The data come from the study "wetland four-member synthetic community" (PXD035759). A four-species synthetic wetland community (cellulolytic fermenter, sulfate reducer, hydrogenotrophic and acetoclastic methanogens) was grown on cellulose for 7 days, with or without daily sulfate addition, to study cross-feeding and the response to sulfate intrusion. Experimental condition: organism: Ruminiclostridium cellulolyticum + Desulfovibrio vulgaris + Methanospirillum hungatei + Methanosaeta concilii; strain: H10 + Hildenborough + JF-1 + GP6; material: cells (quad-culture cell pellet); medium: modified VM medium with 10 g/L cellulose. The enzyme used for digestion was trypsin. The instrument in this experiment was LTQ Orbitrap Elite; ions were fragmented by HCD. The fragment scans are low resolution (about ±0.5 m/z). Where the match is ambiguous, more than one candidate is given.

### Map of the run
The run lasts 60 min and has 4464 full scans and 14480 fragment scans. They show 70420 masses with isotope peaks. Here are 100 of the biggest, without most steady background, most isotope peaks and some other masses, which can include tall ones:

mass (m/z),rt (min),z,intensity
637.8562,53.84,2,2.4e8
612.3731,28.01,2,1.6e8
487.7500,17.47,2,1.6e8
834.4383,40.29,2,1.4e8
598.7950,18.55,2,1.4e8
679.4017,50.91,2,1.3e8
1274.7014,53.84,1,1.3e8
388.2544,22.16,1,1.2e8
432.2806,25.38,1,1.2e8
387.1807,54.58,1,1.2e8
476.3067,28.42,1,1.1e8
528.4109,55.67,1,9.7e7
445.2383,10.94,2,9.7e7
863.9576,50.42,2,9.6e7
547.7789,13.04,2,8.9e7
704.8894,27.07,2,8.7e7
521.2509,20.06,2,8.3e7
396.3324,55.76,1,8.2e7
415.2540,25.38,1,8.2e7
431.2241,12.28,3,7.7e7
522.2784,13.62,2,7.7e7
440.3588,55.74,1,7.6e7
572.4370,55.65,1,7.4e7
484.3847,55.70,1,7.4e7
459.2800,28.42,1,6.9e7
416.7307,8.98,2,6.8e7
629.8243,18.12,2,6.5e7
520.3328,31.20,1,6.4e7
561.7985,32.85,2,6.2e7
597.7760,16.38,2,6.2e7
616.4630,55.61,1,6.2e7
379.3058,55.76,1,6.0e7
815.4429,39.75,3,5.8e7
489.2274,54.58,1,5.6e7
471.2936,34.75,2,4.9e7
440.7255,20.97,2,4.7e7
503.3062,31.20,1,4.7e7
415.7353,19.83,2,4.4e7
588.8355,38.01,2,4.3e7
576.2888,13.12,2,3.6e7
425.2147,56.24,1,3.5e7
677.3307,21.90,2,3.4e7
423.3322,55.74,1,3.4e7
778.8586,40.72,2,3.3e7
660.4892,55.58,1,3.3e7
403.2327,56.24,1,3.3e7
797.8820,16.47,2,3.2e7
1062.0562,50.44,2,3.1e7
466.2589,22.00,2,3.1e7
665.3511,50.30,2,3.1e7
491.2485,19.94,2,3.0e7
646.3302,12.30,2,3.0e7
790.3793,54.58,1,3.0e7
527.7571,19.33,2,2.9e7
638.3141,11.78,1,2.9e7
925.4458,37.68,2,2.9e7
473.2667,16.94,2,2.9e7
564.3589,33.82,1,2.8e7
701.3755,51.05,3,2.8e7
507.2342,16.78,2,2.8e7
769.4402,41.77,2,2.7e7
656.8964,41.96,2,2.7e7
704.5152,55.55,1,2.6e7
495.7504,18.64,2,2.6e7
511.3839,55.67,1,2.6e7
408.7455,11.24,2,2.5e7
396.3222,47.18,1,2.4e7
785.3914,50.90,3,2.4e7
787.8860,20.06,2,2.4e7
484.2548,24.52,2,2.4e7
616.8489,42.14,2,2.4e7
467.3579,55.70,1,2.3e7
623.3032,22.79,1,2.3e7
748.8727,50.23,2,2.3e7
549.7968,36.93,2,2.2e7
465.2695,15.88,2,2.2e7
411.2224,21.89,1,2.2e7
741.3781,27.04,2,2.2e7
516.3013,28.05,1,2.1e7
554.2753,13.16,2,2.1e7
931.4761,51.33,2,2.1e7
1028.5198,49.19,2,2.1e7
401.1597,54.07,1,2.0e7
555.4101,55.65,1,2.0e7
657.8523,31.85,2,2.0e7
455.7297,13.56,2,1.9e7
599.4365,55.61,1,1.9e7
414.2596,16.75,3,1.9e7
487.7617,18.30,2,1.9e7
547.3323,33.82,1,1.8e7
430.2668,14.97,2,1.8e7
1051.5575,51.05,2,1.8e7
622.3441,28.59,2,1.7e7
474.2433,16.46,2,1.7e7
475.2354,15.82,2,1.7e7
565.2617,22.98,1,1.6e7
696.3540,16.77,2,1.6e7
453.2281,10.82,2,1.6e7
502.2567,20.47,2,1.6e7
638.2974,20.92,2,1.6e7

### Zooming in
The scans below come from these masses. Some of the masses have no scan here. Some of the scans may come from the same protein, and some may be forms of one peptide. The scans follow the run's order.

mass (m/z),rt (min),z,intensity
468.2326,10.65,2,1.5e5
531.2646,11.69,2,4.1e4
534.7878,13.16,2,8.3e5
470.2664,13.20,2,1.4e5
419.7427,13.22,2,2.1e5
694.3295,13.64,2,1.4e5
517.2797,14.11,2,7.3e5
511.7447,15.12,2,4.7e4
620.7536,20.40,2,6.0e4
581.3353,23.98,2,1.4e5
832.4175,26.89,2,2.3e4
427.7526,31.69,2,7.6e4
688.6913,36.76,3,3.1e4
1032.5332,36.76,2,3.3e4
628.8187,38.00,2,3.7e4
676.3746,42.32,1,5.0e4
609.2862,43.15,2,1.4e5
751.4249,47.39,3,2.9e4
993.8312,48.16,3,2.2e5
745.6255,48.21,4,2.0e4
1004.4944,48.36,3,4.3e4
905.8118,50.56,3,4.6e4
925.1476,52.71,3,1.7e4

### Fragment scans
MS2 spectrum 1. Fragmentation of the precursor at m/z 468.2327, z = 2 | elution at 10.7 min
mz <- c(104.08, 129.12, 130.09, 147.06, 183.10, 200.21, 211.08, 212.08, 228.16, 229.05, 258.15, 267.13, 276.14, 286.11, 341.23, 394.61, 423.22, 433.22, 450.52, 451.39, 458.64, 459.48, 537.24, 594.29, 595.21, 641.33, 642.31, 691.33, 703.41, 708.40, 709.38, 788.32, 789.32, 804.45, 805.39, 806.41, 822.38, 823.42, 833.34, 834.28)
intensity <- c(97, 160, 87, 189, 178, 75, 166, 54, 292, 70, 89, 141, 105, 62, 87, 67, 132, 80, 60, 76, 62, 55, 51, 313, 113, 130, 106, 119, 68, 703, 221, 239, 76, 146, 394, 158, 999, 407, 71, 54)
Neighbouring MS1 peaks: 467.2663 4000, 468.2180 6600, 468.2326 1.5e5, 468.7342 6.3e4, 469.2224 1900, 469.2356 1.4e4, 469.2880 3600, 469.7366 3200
Top hit: INNGNFEK (0.99)
Protein: Hexokinase (Ccel_3221, B8I0V5)
What each peak is: {"y1": 147.06, "y2": 276.14, "y3": 423.22, "y4": 537.24, "y5": 594.29, "y6": 708.40, "y7": 822.38, "b2": 228.16, "b7": 789.32, "y1-H2O": 129.12, "y2-H2O": 258.15, "y6-NH3": 691.33, "y7-H2O": 804.45, "y7-NH3": 805.39, "b2-NH3": 211.08, "a2": 200.21, "y5 isotope": 595.21, "y6 isotope": 709.38, "y7-NH3 isotope": 806.41, "y7 isotope": 823.42}

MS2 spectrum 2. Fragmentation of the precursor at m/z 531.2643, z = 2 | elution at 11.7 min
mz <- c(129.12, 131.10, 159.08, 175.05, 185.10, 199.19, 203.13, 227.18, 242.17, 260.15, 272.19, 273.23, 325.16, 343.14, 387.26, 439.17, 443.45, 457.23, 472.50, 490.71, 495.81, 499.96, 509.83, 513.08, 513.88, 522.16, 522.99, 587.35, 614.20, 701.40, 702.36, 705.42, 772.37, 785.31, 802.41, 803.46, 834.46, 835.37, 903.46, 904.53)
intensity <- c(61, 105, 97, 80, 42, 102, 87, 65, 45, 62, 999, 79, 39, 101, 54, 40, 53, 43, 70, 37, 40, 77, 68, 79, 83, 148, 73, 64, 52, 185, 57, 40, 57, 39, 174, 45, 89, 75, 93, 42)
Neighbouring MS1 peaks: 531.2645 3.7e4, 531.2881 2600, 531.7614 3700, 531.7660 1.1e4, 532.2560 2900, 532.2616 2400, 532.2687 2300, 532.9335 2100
Top hit: SATTNSIDPR (0.99)
Protein: Type 3a cellulose-binding domain protein (Ccel_1491, B8I218)
What each peak is: {"y1": 175.05, "y2": 272.19, "y3": 387.26, "y5": 587.35, "y6": 701.40, "y7": 802.41, "y8": 903.46, "b2": 159.08, "b3": 260.15, "y7-NH3": 785.31, "b3-H2O": 242.17, "b4-H2O": 343.14, "b5-H2O": 457.23, "b8-H2O": 772.37, "a2": 131.10, "precursor-H2O^2+": 522.16, "y6 isotope": 702.36, "y7 isotope": 803.46, "y8 isotope": 904.53}

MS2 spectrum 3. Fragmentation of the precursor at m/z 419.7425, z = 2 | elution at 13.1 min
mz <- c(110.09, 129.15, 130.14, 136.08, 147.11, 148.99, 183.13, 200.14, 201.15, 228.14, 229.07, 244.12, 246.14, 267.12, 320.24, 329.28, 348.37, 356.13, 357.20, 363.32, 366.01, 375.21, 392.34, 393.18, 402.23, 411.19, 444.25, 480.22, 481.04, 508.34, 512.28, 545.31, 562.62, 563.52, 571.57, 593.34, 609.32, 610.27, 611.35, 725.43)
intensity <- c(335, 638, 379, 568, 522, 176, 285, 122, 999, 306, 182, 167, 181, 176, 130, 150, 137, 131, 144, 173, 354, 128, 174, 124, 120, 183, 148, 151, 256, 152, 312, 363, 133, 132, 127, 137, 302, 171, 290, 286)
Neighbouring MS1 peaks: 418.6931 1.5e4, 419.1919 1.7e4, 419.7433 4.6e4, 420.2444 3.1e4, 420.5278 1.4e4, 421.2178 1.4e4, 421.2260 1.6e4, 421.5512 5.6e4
Top hit: LNVHEVK (0.99)
Protein: Ribose ABC transporter permease component (Ccel_0821, B8I8G6)
What each peak is: {"y1": 147.11, "y2": 246.14, "y3": 375.21, "y4": 512.28, "y5": 611.35, "y6": 725.43, "y6^2+": 363.32, "b2": 228.14, "b5": 593.34, "y1-H2O": 129.15, "y3-H2O": 357.20, "a2": 200.14, "H immonium": 110.09}

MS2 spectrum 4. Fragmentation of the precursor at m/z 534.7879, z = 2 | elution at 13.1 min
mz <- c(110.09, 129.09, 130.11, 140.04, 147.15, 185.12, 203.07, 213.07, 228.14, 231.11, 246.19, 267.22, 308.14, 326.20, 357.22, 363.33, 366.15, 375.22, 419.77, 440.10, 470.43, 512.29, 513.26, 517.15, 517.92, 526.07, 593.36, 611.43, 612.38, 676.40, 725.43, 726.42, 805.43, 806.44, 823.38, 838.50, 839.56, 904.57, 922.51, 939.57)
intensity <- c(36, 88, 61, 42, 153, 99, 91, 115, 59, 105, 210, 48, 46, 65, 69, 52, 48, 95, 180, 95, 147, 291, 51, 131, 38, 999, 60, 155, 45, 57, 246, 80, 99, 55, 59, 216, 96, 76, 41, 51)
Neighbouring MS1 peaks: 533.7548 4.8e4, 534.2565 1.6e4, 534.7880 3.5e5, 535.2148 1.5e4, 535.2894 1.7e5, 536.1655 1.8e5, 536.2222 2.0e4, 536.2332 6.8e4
Against scan 3, this peptide measures about 230.09 Da heavier. The peaks in common include that scan's y1, y2, y3, y4, y5, y6 and y6^2+. Moved by the same mass: scan 3's b5 to 823.38 (b7 here).
Top hit: ETLNVHEVK (0.99)
Protein: Ribose ABC transporter permease component (Ccel_0821, B8I8G6)
What each peak is: {"y1": 147.15, "y2": 246.19, "y3": 375.22, "y4": 512.29, "y5": 611.43, "y6": 725.43, "y6^2+": 363.33, "y7": 838.50, "y7^2+": 419.77, "y8": 939.57, "y8^2+": 470.43, "b2": 231.11, "b7": 823.38, "y1-H2O": 129.09, "y2-H2O": 228.14, "y3-H2O": 357.22, "y5-H2O": 593.36, "b2-H2O": 213.07, "b3-H2O": 326.20, "b6-H2O": 676.40, "b7-H2O": 805.43, "b8-H2O": 904.57, "a2": 203.07, "precursor-H2O^2+": 526.07, "H immonium": 110.09, "y4 isotope": 513.26, "y5 isotope": 612.38, "y6 isotope": 726.42, "y7 isotope": 839.56}

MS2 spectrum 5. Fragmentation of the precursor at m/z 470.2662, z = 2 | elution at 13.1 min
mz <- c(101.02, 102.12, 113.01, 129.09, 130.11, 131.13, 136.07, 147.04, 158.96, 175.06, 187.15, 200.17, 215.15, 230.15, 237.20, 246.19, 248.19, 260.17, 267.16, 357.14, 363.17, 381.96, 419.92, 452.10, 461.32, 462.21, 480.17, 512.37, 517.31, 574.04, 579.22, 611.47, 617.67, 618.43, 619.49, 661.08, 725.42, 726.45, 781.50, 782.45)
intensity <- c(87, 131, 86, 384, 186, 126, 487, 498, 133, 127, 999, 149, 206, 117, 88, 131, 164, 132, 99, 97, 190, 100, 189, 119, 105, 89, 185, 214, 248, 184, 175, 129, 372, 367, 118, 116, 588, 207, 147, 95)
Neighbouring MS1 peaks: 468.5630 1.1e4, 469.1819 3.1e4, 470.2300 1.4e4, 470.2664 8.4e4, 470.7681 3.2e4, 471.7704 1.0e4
Relative to scan 3, this peptide measures about 101.05 Da heavier. The two peak together, so the shorter may have broken off the longer in the ion source. Shared peaks include scan 3's y1, y2, y4, y5, y6 and y6^2+.
Top hit: TLNVHEVK (0.99)
Protein: Ribose ABC transporter permease component (Ccel_0821, B8I8G6)
What each peak is: {"y1": 147.04, "y2": 246.19, "y4": 512.37, "y5": 611.47, "y6": 725.42, "y6^2+": 363.17, "y7^2+": 419.92, "b2": 215.15, "y1-H2O": 129.09, "a2": 187.15, "precursor-H2O^2+": 461.32, "y6 isotope": 726.45}

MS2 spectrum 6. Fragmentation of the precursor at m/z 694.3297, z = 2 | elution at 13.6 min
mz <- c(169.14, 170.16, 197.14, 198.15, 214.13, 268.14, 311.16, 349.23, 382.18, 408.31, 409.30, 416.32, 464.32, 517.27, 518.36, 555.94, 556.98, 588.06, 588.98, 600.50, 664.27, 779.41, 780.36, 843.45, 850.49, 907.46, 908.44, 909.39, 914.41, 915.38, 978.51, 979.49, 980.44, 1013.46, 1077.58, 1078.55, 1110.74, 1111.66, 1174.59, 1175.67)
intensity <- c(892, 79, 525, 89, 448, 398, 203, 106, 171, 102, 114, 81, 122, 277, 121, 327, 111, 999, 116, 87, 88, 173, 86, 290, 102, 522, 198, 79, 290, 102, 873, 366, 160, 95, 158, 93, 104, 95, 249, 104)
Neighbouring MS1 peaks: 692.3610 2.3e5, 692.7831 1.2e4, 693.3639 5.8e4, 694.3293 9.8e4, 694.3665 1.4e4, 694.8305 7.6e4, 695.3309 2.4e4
Top hit: VNPVAGADM(+15.99)PASDK (0.99)
Protein: 4-hydroxythreonine-4-phosphate dehydrogenase (Ccel_2603, B8I6T9)
What each peak is: {"y3": 349.23, "y5": 517.27, "y6": 664.27, "y7": 779.41, "y8": 850.49, "y9": 907.46, "y10": 978.51, "y11": 1077.58, "y12": 1174.59, "y12^2+": 588.06, "b2": 214.13, "b3": 311.16, "b2-NH3": 197.14, "b5-NH3": 464.32, "a9": 843.45, "y5 isotope": 518.36, "y7 isotope": 780.36, "y9 isotope": 908.44, "y10 isotope": 979.49, "y11 isotope": 1078.55, "y12 isotope": 1175.67}

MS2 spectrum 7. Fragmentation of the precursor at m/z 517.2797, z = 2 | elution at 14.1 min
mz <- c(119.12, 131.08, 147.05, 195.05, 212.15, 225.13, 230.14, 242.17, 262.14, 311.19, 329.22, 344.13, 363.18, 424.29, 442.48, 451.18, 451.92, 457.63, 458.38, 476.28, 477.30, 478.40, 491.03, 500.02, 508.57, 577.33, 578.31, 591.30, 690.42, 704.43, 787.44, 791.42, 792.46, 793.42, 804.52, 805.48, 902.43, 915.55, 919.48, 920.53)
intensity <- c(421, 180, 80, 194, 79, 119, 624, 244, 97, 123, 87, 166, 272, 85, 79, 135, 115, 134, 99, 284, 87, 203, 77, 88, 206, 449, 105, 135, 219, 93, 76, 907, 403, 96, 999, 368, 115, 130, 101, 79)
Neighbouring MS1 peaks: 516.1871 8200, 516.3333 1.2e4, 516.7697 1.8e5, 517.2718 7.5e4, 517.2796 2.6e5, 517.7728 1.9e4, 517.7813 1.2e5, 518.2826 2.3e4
Top hit: TQNITITDK (0.99)
Protein: Type 3a cellulose-binding domain protein (Ccel_1491, B8I218)
What each peak is: {"y1": 147.05, "y2": 262.14, "y3": 363.18, "y4": 476.28, "y5": 577.33, "y6": 690.42, "y7": 804.52, "b2": 230.14, "b3": 344.13, "y7-NH3": 787.44, "y8-NH3": 915.55, "b2-H2O": 212.15, "precursor-H2O^2+": 508.57, "y4 isotope": 477.30, "y5 isotope": 578.31, "y7 isotope": 805.48}

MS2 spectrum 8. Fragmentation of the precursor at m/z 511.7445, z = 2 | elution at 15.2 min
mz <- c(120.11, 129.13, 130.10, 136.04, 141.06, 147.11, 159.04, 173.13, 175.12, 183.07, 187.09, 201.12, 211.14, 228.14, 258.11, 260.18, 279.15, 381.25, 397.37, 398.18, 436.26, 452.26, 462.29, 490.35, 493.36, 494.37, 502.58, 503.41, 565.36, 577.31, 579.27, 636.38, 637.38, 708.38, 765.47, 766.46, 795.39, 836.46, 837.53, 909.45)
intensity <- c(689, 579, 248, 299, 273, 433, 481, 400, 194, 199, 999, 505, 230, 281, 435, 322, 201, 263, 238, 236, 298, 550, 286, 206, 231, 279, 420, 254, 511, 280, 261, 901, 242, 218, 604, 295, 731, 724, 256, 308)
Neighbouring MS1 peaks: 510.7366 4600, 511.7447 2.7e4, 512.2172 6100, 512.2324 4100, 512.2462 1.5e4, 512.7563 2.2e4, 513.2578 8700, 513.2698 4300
Top hit: LNSMDSDIK (0.99)
Protein: Ribose ABC transporter permease component (Ccel_0821, B8I8G6)
What each peak is: {"y1": 147.11, "y2": 260.18, "y4": 462.29, "y5": 577.31, "y6": 708.38, "y7": 795.39, "y8": 909.45, "b2": 228.14, "y1-H2O": 129.13, "b2-NH3": 211.14, "precursor-H2O^2+": 502.58}

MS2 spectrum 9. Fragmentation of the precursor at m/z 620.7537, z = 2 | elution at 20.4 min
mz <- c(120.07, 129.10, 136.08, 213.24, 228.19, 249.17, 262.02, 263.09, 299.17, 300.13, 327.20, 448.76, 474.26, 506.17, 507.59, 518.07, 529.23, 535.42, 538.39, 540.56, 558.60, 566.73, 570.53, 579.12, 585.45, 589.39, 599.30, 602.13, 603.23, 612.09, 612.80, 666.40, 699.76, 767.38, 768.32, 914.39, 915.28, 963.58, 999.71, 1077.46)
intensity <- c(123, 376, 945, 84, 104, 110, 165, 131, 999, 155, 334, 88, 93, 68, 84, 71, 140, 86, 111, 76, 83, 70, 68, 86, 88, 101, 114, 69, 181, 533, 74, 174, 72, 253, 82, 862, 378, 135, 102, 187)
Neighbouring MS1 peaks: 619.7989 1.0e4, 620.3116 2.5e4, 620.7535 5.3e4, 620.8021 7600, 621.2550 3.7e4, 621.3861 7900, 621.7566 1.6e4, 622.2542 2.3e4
Top hit: YYFTSDSDKD (0.99)
Protein: Type 3a cellulose-binding domain protein (Ccel_1491, B8I218)
What each peak is: {"y5": 579.12, "y6": 666.40, "y7": 767.38, "y8": 914.39, "y9": 1077.46, "b2": 327.20, "b3": 474.26, "y8-H2O^2+": 448.76, "a2": 299.17, "precursor-H2O^2+": 612.09, "F immonium": 120.07, "y7 isotope": 768.32, "y8 isotope": 915.28}

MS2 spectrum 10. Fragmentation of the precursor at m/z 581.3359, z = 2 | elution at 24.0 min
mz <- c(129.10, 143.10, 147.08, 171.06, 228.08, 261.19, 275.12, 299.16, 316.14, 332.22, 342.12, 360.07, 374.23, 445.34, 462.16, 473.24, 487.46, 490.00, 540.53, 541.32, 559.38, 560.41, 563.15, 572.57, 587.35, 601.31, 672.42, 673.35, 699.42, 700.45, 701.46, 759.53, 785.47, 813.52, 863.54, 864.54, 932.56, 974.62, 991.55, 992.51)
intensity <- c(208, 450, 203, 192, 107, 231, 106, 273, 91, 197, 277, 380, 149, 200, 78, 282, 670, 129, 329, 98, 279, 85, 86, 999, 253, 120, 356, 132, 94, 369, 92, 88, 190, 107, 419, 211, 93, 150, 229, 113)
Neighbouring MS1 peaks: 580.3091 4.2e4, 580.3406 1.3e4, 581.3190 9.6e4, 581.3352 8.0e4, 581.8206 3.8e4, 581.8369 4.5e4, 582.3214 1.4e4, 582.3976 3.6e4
Top hit: AVQYINVVQK (0.99)
Protein: Type 3a cellulose-binding domain protein (Ccel_1491, B8I218)
What each peak is: {"y1": 147.08, "y2": 275.12, "y3": 374.23, "y4": 473.24, "y5": 587.35, "y6": 700.45, "y7": 863.54, "y8": 991.55, "b2": 171.06, "b3": 299.16, "b4": 462.16, "y1-H2O": 129.10, "b4-NH3": 445.34, "a2": 143.10, "precursor-H2O^2+": 572.57, "y6 isotope": 701.46, "y7 isotope": 864.54, "y8 isotope": 992.51}

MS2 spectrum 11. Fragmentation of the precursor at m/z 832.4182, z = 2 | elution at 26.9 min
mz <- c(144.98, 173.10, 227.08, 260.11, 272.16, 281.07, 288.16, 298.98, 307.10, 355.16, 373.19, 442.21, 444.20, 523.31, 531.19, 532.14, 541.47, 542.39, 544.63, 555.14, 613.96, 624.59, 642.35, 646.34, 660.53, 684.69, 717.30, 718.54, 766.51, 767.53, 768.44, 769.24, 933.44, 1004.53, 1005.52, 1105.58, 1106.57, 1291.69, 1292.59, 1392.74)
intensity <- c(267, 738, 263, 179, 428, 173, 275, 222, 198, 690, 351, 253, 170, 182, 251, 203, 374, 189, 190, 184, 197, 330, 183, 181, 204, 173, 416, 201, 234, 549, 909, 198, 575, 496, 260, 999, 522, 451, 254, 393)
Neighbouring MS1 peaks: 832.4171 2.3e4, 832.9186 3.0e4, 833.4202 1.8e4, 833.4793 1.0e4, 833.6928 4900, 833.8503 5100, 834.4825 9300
Top hit: TAVTWTATDANGNITK (0.99)
Protein: Type 3a cellulose-binding domain protein (Ccel_1491, B8I218)
What each peak is: {"y6": 646.34, "y7": 717.30, "y9": 933.44, "y10": 1004.53, "y11": 1105.58, "y12": 1291.69, "y13": 1392.74, "b2": 173.10, "b3": 272.16, "b4": 373.19, "b6": 660.53, "b4-H2O": 355.16, "b6-H2O": 642.35, "a2": 144.98, "y10 isotope": 1005.52, "y11 isotope": 1106.57, "y12 isotope": 1292.59}

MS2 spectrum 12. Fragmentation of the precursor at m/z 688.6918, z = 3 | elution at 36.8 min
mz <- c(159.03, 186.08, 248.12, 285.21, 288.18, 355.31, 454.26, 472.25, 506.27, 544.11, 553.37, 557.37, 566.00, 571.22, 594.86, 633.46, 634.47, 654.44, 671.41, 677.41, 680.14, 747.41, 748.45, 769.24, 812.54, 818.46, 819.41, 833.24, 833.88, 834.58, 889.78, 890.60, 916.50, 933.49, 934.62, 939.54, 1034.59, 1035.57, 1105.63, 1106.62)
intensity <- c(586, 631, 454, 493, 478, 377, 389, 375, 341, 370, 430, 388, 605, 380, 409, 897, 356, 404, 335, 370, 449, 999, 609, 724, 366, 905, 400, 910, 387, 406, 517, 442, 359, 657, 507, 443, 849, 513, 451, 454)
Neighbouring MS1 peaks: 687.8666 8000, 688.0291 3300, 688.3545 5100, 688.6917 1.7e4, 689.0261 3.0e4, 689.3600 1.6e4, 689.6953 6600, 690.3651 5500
Top hit: LGTTVVTWTATDANGNTITK (0.99)
Protein: Type 3a cellulose-binding domain protein (Ccel_1491, B8I218)
What each peak is: {"y2": 248.12, "y6": 633.46, "y7": 747.41, "y8": 818.46, "y9": 933.49, "y10": 1034.59, "y11": 1105.63, "b5": 472.25, "b5-H2O": 454.26, "b7-H2O": 654.44, "b11-H2O^2+": 557.37, "y11^2+ or b6-H2O": 553.37, "W immonium": 159.03, "y6 isotope": 634.47, "y7 isotope": 748.45, "y8 isotope": 819.41, "y10 isotope": 1035.57}

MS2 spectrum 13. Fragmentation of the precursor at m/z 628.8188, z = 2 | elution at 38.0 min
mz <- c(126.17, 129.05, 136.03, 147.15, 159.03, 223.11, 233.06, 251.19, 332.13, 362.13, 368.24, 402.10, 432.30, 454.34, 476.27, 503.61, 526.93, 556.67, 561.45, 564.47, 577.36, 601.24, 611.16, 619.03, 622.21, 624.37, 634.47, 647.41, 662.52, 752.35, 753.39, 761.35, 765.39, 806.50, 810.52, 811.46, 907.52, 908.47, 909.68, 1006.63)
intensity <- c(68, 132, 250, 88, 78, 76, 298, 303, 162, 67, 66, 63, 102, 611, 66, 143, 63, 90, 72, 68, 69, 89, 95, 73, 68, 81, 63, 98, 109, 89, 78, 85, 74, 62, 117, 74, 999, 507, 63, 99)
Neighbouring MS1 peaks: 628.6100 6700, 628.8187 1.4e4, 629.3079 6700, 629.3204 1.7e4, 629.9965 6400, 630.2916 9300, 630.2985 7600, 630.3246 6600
Top hit: YSVPYSQWVK (0.99)
Protein: 4-hydroxythreonine-4-phosphate dehydrogenase (Ccel_2603, B8I6T9)
What each peak is: {"y1": 147.15, "y3": 432.30, "y5": 647.41, "y6": 810.52, "y7": 907.52, "y7^2+": 454.34, "y8": 1006.63, "b2": 251.19, "y1-H2O": 129.05, "b2-H2O": 233.06, "b3-H2O": 332.13, "a2": 223.11, "W immonium": 159.03, "y6 isotope": 811.46, "y7 isotope": 908.47}

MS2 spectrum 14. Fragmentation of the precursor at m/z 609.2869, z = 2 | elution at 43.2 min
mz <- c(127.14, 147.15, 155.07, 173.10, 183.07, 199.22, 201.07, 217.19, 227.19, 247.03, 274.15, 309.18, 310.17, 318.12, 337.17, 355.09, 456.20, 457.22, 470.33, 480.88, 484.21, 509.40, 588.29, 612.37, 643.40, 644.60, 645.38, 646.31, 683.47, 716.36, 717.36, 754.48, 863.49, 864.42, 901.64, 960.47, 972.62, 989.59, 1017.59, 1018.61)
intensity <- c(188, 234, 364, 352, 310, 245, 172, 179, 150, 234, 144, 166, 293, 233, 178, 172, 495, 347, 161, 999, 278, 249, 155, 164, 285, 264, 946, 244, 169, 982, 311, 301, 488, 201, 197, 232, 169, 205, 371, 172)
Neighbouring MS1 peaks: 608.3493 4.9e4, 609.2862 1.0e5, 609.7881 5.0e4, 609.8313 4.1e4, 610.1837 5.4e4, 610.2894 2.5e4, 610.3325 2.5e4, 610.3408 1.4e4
Top hit: EAGPFAGMFYK (0.99)
Protein: Isoleucine--tRNA ligase (ileS, B8I360)
What each peak is: {"y1": 147.15, "y2": 310.17, "y4": 588.29, "y5": 645.38, "y6": 716.36, "y7": 863.49, "y8": 960.47, "y8^2+": 480.88, "y9": 1017.59, "y9^2+": 509.40, "b2": 201.07, "b4": 355.09, "b2-H2O": 183.07, "b4-H2O": 337.17, "b5-H2O": 484.21, "b7-H2O": 612.37, "a2": 173.10, "y5 isotope": 646.31, "y6 isotope": 717.36, "y7 isotope": 864.42, "y9 isotope": 1018.61}

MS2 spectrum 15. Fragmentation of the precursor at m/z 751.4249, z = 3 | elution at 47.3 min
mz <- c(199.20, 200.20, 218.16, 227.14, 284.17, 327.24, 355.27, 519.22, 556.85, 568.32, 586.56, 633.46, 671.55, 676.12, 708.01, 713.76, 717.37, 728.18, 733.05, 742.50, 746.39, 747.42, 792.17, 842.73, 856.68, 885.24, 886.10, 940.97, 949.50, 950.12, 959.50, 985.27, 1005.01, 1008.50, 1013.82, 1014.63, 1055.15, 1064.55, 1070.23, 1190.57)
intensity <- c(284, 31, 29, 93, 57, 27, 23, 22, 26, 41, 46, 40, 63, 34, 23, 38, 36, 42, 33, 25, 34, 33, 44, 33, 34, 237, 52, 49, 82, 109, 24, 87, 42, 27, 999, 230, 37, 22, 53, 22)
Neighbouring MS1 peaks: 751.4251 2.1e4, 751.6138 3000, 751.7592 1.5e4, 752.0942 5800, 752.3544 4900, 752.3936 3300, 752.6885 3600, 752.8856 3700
Top hit: LIGAEGEQLGIISRNDAIALAK (0.99)
Protein: Translation initiation factor IF-3 (infC, Q728R6, Nitratidesulfovibrio vulgaris)
What each peak is: {"y2": 218.16, "y13^2+": 671.55, "y14^2+": 728.18, "y15^2+": 792.17, "y16^2+": 856.68, "y17^2+": 885.24, "y18^2+": 949.50, "y19^2+": 985.27, "y20^2+": 1013.82, "y21^2+": 1070.23, "b2": 227.14, "b3": 284.17, "b4": 355.27, "y6-H2O": 568.32, "b11-NH3": 1064.55, "a2": 199.20}

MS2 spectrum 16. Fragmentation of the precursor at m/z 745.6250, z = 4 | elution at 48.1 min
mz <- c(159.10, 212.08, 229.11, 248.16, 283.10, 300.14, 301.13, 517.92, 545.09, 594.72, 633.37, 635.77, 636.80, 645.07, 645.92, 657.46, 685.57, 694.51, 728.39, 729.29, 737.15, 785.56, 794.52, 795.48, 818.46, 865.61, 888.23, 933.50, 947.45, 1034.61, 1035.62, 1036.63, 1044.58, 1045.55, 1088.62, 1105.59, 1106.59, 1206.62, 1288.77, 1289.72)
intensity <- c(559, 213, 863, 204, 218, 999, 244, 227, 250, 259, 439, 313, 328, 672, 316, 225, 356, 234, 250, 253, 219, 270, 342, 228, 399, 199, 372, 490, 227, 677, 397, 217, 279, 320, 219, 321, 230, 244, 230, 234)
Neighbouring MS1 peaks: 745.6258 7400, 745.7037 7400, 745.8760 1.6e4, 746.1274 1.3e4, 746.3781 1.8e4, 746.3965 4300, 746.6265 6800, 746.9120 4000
Compared with scan 12, the neutral mass is about 915.42 Da heavier. Recurring here: that scan's y2, y6, y8, y9, y10 and y11.
Top hit: NNAPEAYRLGTTVVTWTATDANGNTITK (0.99)
Protein: Type 3a cellulose-binding domain protein (Ccel_1491, B8I218)
What each peak is: {"y2": 248.16, "y6": 633.37, "y8": 818.46, "y9": 933.50, "y10": 1034.61, "y10^2+": 517.92, "y11": 1105.59, "y12": 1206.62, "y18^2+": 947.45, "b2": 229.11, "b3": 300.14, "b12": 1288.77, "b12^2+": 645.07, "b13^2+": 694.51, "b15^2+": 794.52, "y11-NH3": 1088.62, "b2-NH3": 212.08, "b3-NH3": 283.10, "b15-H2O^2+": 785.56, "b11^2+ or y12-H2O^2+": 594.72, "W immonium": 159.10, "y10 isotope": 1035.62, "y11 isotope": 1106.59, "b12 isotope": 1289.72}

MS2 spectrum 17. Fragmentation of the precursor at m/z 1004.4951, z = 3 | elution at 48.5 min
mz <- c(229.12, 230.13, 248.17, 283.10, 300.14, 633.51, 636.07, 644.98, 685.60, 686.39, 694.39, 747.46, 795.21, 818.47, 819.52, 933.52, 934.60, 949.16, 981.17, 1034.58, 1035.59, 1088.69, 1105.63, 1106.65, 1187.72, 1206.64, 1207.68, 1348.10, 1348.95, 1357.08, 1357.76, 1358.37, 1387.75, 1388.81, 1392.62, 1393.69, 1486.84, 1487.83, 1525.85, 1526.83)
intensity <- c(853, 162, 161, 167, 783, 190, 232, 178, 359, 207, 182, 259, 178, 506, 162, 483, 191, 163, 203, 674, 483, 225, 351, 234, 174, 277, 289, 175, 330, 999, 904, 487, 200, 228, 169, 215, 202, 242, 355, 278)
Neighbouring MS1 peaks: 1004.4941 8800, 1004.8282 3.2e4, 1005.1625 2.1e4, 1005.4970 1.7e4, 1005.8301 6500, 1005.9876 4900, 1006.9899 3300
Relative to scan 16, this peptide measures about 31.99 Da heavier. Shared peaks include scan 16's b13^2+, y2, y6, y8, y9, y10, y11 and y12.
Top hit: NNAPEAYRLGTTVVTW(+31.99)TATDANGNTITK (0.80); something else (0.20)
Protein: Type 3a cellulose-binding domain protein (Ccel_1491, B8I218), if the peptide is right
What each peak is: {"y2": 248.17, "y6": 633.51, "y7": 747.46, "y8": 818.47, "y9": 933.52, "y10": 1034.58, "y11": 1105.63, "y12": 1206.64, "y14": 1525.85, "y25^2+": 1357.08, "y26^2+": 1392.62, "b2": 229.12, "b3": 300.14, "b11": 1187.72, "b12^2+": 644.98, "b13": 1387.75, "b13^2+": 694.39, "b14": 1486.84, "b3-NH3": 283.10, "b20-H2O^2+": 1088.69, "y8 isotope": 819.52, "y9 isotope": 934.60, "y10 isotope": 1035.59, "y11 isotope": 1106.65, "y14 isotope": 1526.83}

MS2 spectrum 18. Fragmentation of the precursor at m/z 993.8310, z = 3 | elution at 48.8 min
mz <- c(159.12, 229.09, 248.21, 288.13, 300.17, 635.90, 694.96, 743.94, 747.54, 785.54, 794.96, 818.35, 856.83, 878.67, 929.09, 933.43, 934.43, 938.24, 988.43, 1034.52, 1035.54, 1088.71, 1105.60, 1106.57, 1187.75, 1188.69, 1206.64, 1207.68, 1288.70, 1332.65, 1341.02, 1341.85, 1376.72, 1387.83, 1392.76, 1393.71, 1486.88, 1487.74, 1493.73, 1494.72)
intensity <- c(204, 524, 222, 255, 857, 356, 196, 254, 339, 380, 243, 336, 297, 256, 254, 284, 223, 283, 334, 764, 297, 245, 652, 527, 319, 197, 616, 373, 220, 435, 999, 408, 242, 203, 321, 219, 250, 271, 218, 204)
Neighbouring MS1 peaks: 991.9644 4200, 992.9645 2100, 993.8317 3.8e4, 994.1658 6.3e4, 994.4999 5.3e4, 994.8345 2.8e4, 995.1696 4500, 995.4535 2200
Same neutral mass as scan 16, at another charge. Recurring here: scan 16's b3, b12, y2, y8, y9, y10, y11 and y12.
Top hit: NNAPEAYRLGTTVVTWTATDANGNTITK (0.99)
Protein: Type 3a cellulose-binding domain protein (Ccel_1491, B8I218)
What each peak is: {"y2": 248.21, "y8": 818.35, "y9": 933.43, "y10": 1034.52, "y11": 1105.60, "y12": 1206.64, "y13": 1392.76, "y14": 1493.73, "y25^2+": 1341.02, "b2": 229.09, "b3": 300.17, "b11": 1187.75, "b12": 1288.70, "b13": 1387.83, "b14": 1486.88, "b14^2+": 743.94, "b17^2+": 938.24, "b15-H2O^2+": 785.54, "b16-H2O^2+": 878.67, "b17-H2O^2+": 929.09, "y14^2+ or y7": 747.54, "W immonium": 159.12, "y10 isotope": 1035.54, "y11 isotope": 1106.57, "b11 isotope": 1188.69, "y12 isotope": 1207.68, "y13 isotope": 1393.71, "b14 isotope": 1487.74, "y14 isotope": 1494.72}

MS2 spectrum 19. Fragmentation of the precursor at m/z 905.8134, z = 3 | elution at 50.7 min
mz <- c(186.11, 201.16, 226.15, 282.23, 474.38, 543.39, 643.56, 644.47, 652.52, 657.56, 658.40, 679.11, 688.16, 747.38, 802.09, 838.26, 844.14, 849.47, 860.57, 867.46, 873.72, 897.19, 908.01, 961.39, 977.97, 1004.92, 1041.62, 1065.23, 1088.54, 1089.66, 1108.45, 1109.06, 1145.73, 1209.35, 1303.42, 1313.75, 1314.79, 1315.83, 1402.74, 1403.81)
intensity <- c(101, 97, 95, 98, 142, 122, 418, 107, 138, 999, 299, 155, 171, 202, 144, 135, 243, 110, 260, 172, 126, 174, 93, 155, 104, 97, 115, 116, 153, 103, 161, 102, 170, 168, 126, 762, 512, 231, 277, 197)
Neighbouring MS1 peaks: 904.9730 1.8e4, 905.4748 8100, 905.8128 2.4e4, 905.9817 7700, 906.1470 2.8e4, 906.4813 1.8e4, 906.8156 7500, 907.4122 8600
Top hit: VTVQDTTKPVM(+15.99)SVPQDIISEATAIR (0.90)
Protein: Type 3a cellulose-binding domain protein (Ccel_1491, B8I218)
What each peak is: {"y7": 747.38, "y8": 860.57, "y10": 1088.54, "y12": 1313.75, "y12^2+": 657.56, "y16^2+": 873.72, "b2": 201.16, "b5": 543.39, "b12^2+": 652.52, "b13": 1402.74, "b3-H2O": 282.23, "b12-H2O^2+": 643.56, "a10": 1041.62, "y10 isotope": 1089.66, "y12 isotope": 1314.79, "b13 isotope": 1403.81}

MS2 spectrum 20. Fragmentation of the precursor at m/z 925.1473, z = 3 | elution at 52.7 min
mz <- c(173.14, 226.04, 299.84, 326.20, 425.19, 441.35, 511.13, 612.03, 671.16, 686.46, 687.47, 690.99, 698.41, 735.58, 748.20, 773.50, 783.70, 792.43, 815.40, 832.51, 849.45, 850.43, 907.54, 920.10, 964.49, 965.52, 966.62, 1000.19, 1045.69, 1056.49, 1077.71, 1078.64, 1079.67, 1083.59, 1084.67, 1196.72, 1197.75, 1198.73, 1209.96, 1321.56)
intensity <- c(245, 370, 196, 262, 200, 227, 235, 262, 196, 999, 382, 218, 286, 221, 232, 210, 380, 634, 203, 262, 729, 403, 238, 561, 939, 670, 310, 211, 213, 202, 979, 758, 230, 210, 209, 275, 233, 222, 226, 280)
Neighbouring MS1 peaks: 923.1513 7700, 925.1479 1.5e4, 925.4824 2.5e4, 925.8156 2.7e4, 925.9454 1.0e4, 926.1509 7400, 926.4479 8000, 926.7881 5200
Top hit: ATAIDIFHVDITNDGLLDYPLDITK (0.90)
Protein: Type 3a cellulose-binding domain protein (Ccel_1491, B8I218)
What each peak is: {"y6": 686.46, "y7": 849.45, "y7^2+": 425.19, "y8": 964.49, "y9": 1077.71, "b2": 173.14, "b10": 1083.59, "b11": 1196.72, "b15^2+": 792.43, "y7-NH3": 832.51, "b15-H2O^2+": 783.70, "y6 isotope": 687.47, "y7 isotope": 850.43, "y8 isotope": 965.52, "y9 isotope": 1078.64, "b11 isotope": 1197.75}

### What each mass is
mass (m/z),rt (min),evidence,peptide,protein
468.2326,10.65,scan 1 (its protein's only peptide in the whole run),INNGNFEK,Hexokinase (B8I0V5) (rests on one peptide)
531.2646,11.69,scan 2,SATTNSIDPR,Type 3a cellulose-binding domain protein (B8I218)
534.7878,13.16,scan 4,ETLNVHEVK,Ribose ABC transporter permease component (B8I8G6)
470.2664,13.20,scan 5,TLNVHEVK,Ribose ABC transporter permease component (B8I8G6)
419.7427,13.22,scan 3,LNVHEVK,Ribose ABC transporter permease component (B8I8G6)
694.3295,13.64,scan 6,VNPVAGADM(+15.99)PASDK,4-hydroxythreonine-4-phosphate dehydrogenase (B8I6T9)
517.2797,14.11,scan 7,TQNITITDK,Type 3a cellulose-binding domain protein (B8I218)
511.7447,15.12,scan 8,LNSMDSDIK,Ribose ABC transporter permease component (B8I8G6)
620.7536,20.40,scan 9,YYFTSDSDKD,Type 3a cellulose-binding domain protein (B8I218)
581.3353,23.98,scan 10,AVQYINVVQK,Type 3a cellulose-binding domain protein (B8I218)
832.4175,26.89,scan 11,TAVTWTATDANGNITK,Type 3a cellulose-binding domain protein (B8I218)
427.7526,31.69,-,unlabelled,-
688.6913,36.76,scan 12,LGTTVVTWTATDANGNTITK,Type 3a cellulose-binding domain protein (B8I218)
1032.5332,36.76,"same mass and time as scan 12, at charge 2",LGTTVVTWTATDANGNTITK,Type 3a cellulose-binding domain protein (B8I218)
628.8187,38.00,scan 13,YSVPYSQWVK,4-hydroxythreonine-4-phosphate dehydrogenase (B8I6T9)
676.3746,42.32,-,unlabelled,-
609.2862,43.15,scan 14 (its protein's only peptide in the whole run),EAGPFAGMFYK,ileS (rests on one peptide)
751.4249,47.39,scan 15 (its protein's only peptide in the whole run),LIGAEGEQLGIISRNDAIALAK,infC (rests on one peptide)
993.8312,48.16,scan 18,NNAPEAYRLGTTVVTWTATDANGNTITK,Type 3a cellulose-binding domain protein (B8I218)
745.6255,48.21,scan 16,NNAPEAYRLGTTVVTWTATDANGNTITK,Type 3a cellulose-binding domain protein (B8I218)
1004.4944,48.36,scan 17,NNAPEAYRLGTTVVTW(+31.99)TATDANGNTITK (uncertain),"Type 3a cellulose-binding domain protein (B8I218), if the peptide is right"
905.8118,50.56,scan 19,VTVQDTTKPVM(+15.99)SVPQDIISEATAIR,Type 3a cellulose-binding domain protein (B8I218)
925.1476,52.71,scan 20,ATAIDIFHVDITNDGLLDYPLDITK,Type 3a cellulose-binding domain protein (B8I218)

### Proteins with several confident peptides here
- Scans 2, 7, 9, 10, 11, 12, 16, 18, 19 and 20: 9 peptides of Type 3a cellulose-binding domain protein (Ccel_1491, B8I218). These scans cover residues 1104-1140, 1960-1984, 1992-2016, 2165-2190, 2201-2210 and 2230-2239 of its 2344 residues. Scan 17 may belong here too.
- Scans 3, 4, 5 and 8: 4 peptides of Ribose ABC transporter permease component (Ccel_0821, B8I8G6). These scans cover residues 12-20 and 70-78 of its 83 residues.
- Scans 6 and 13: 2 peptides of 4-hydroxythreonine-4-phosphate dehydrogenase (Ccel_2603, B8I6T9). These scans cover residues 58-71 and 326-335 of its 338 residues.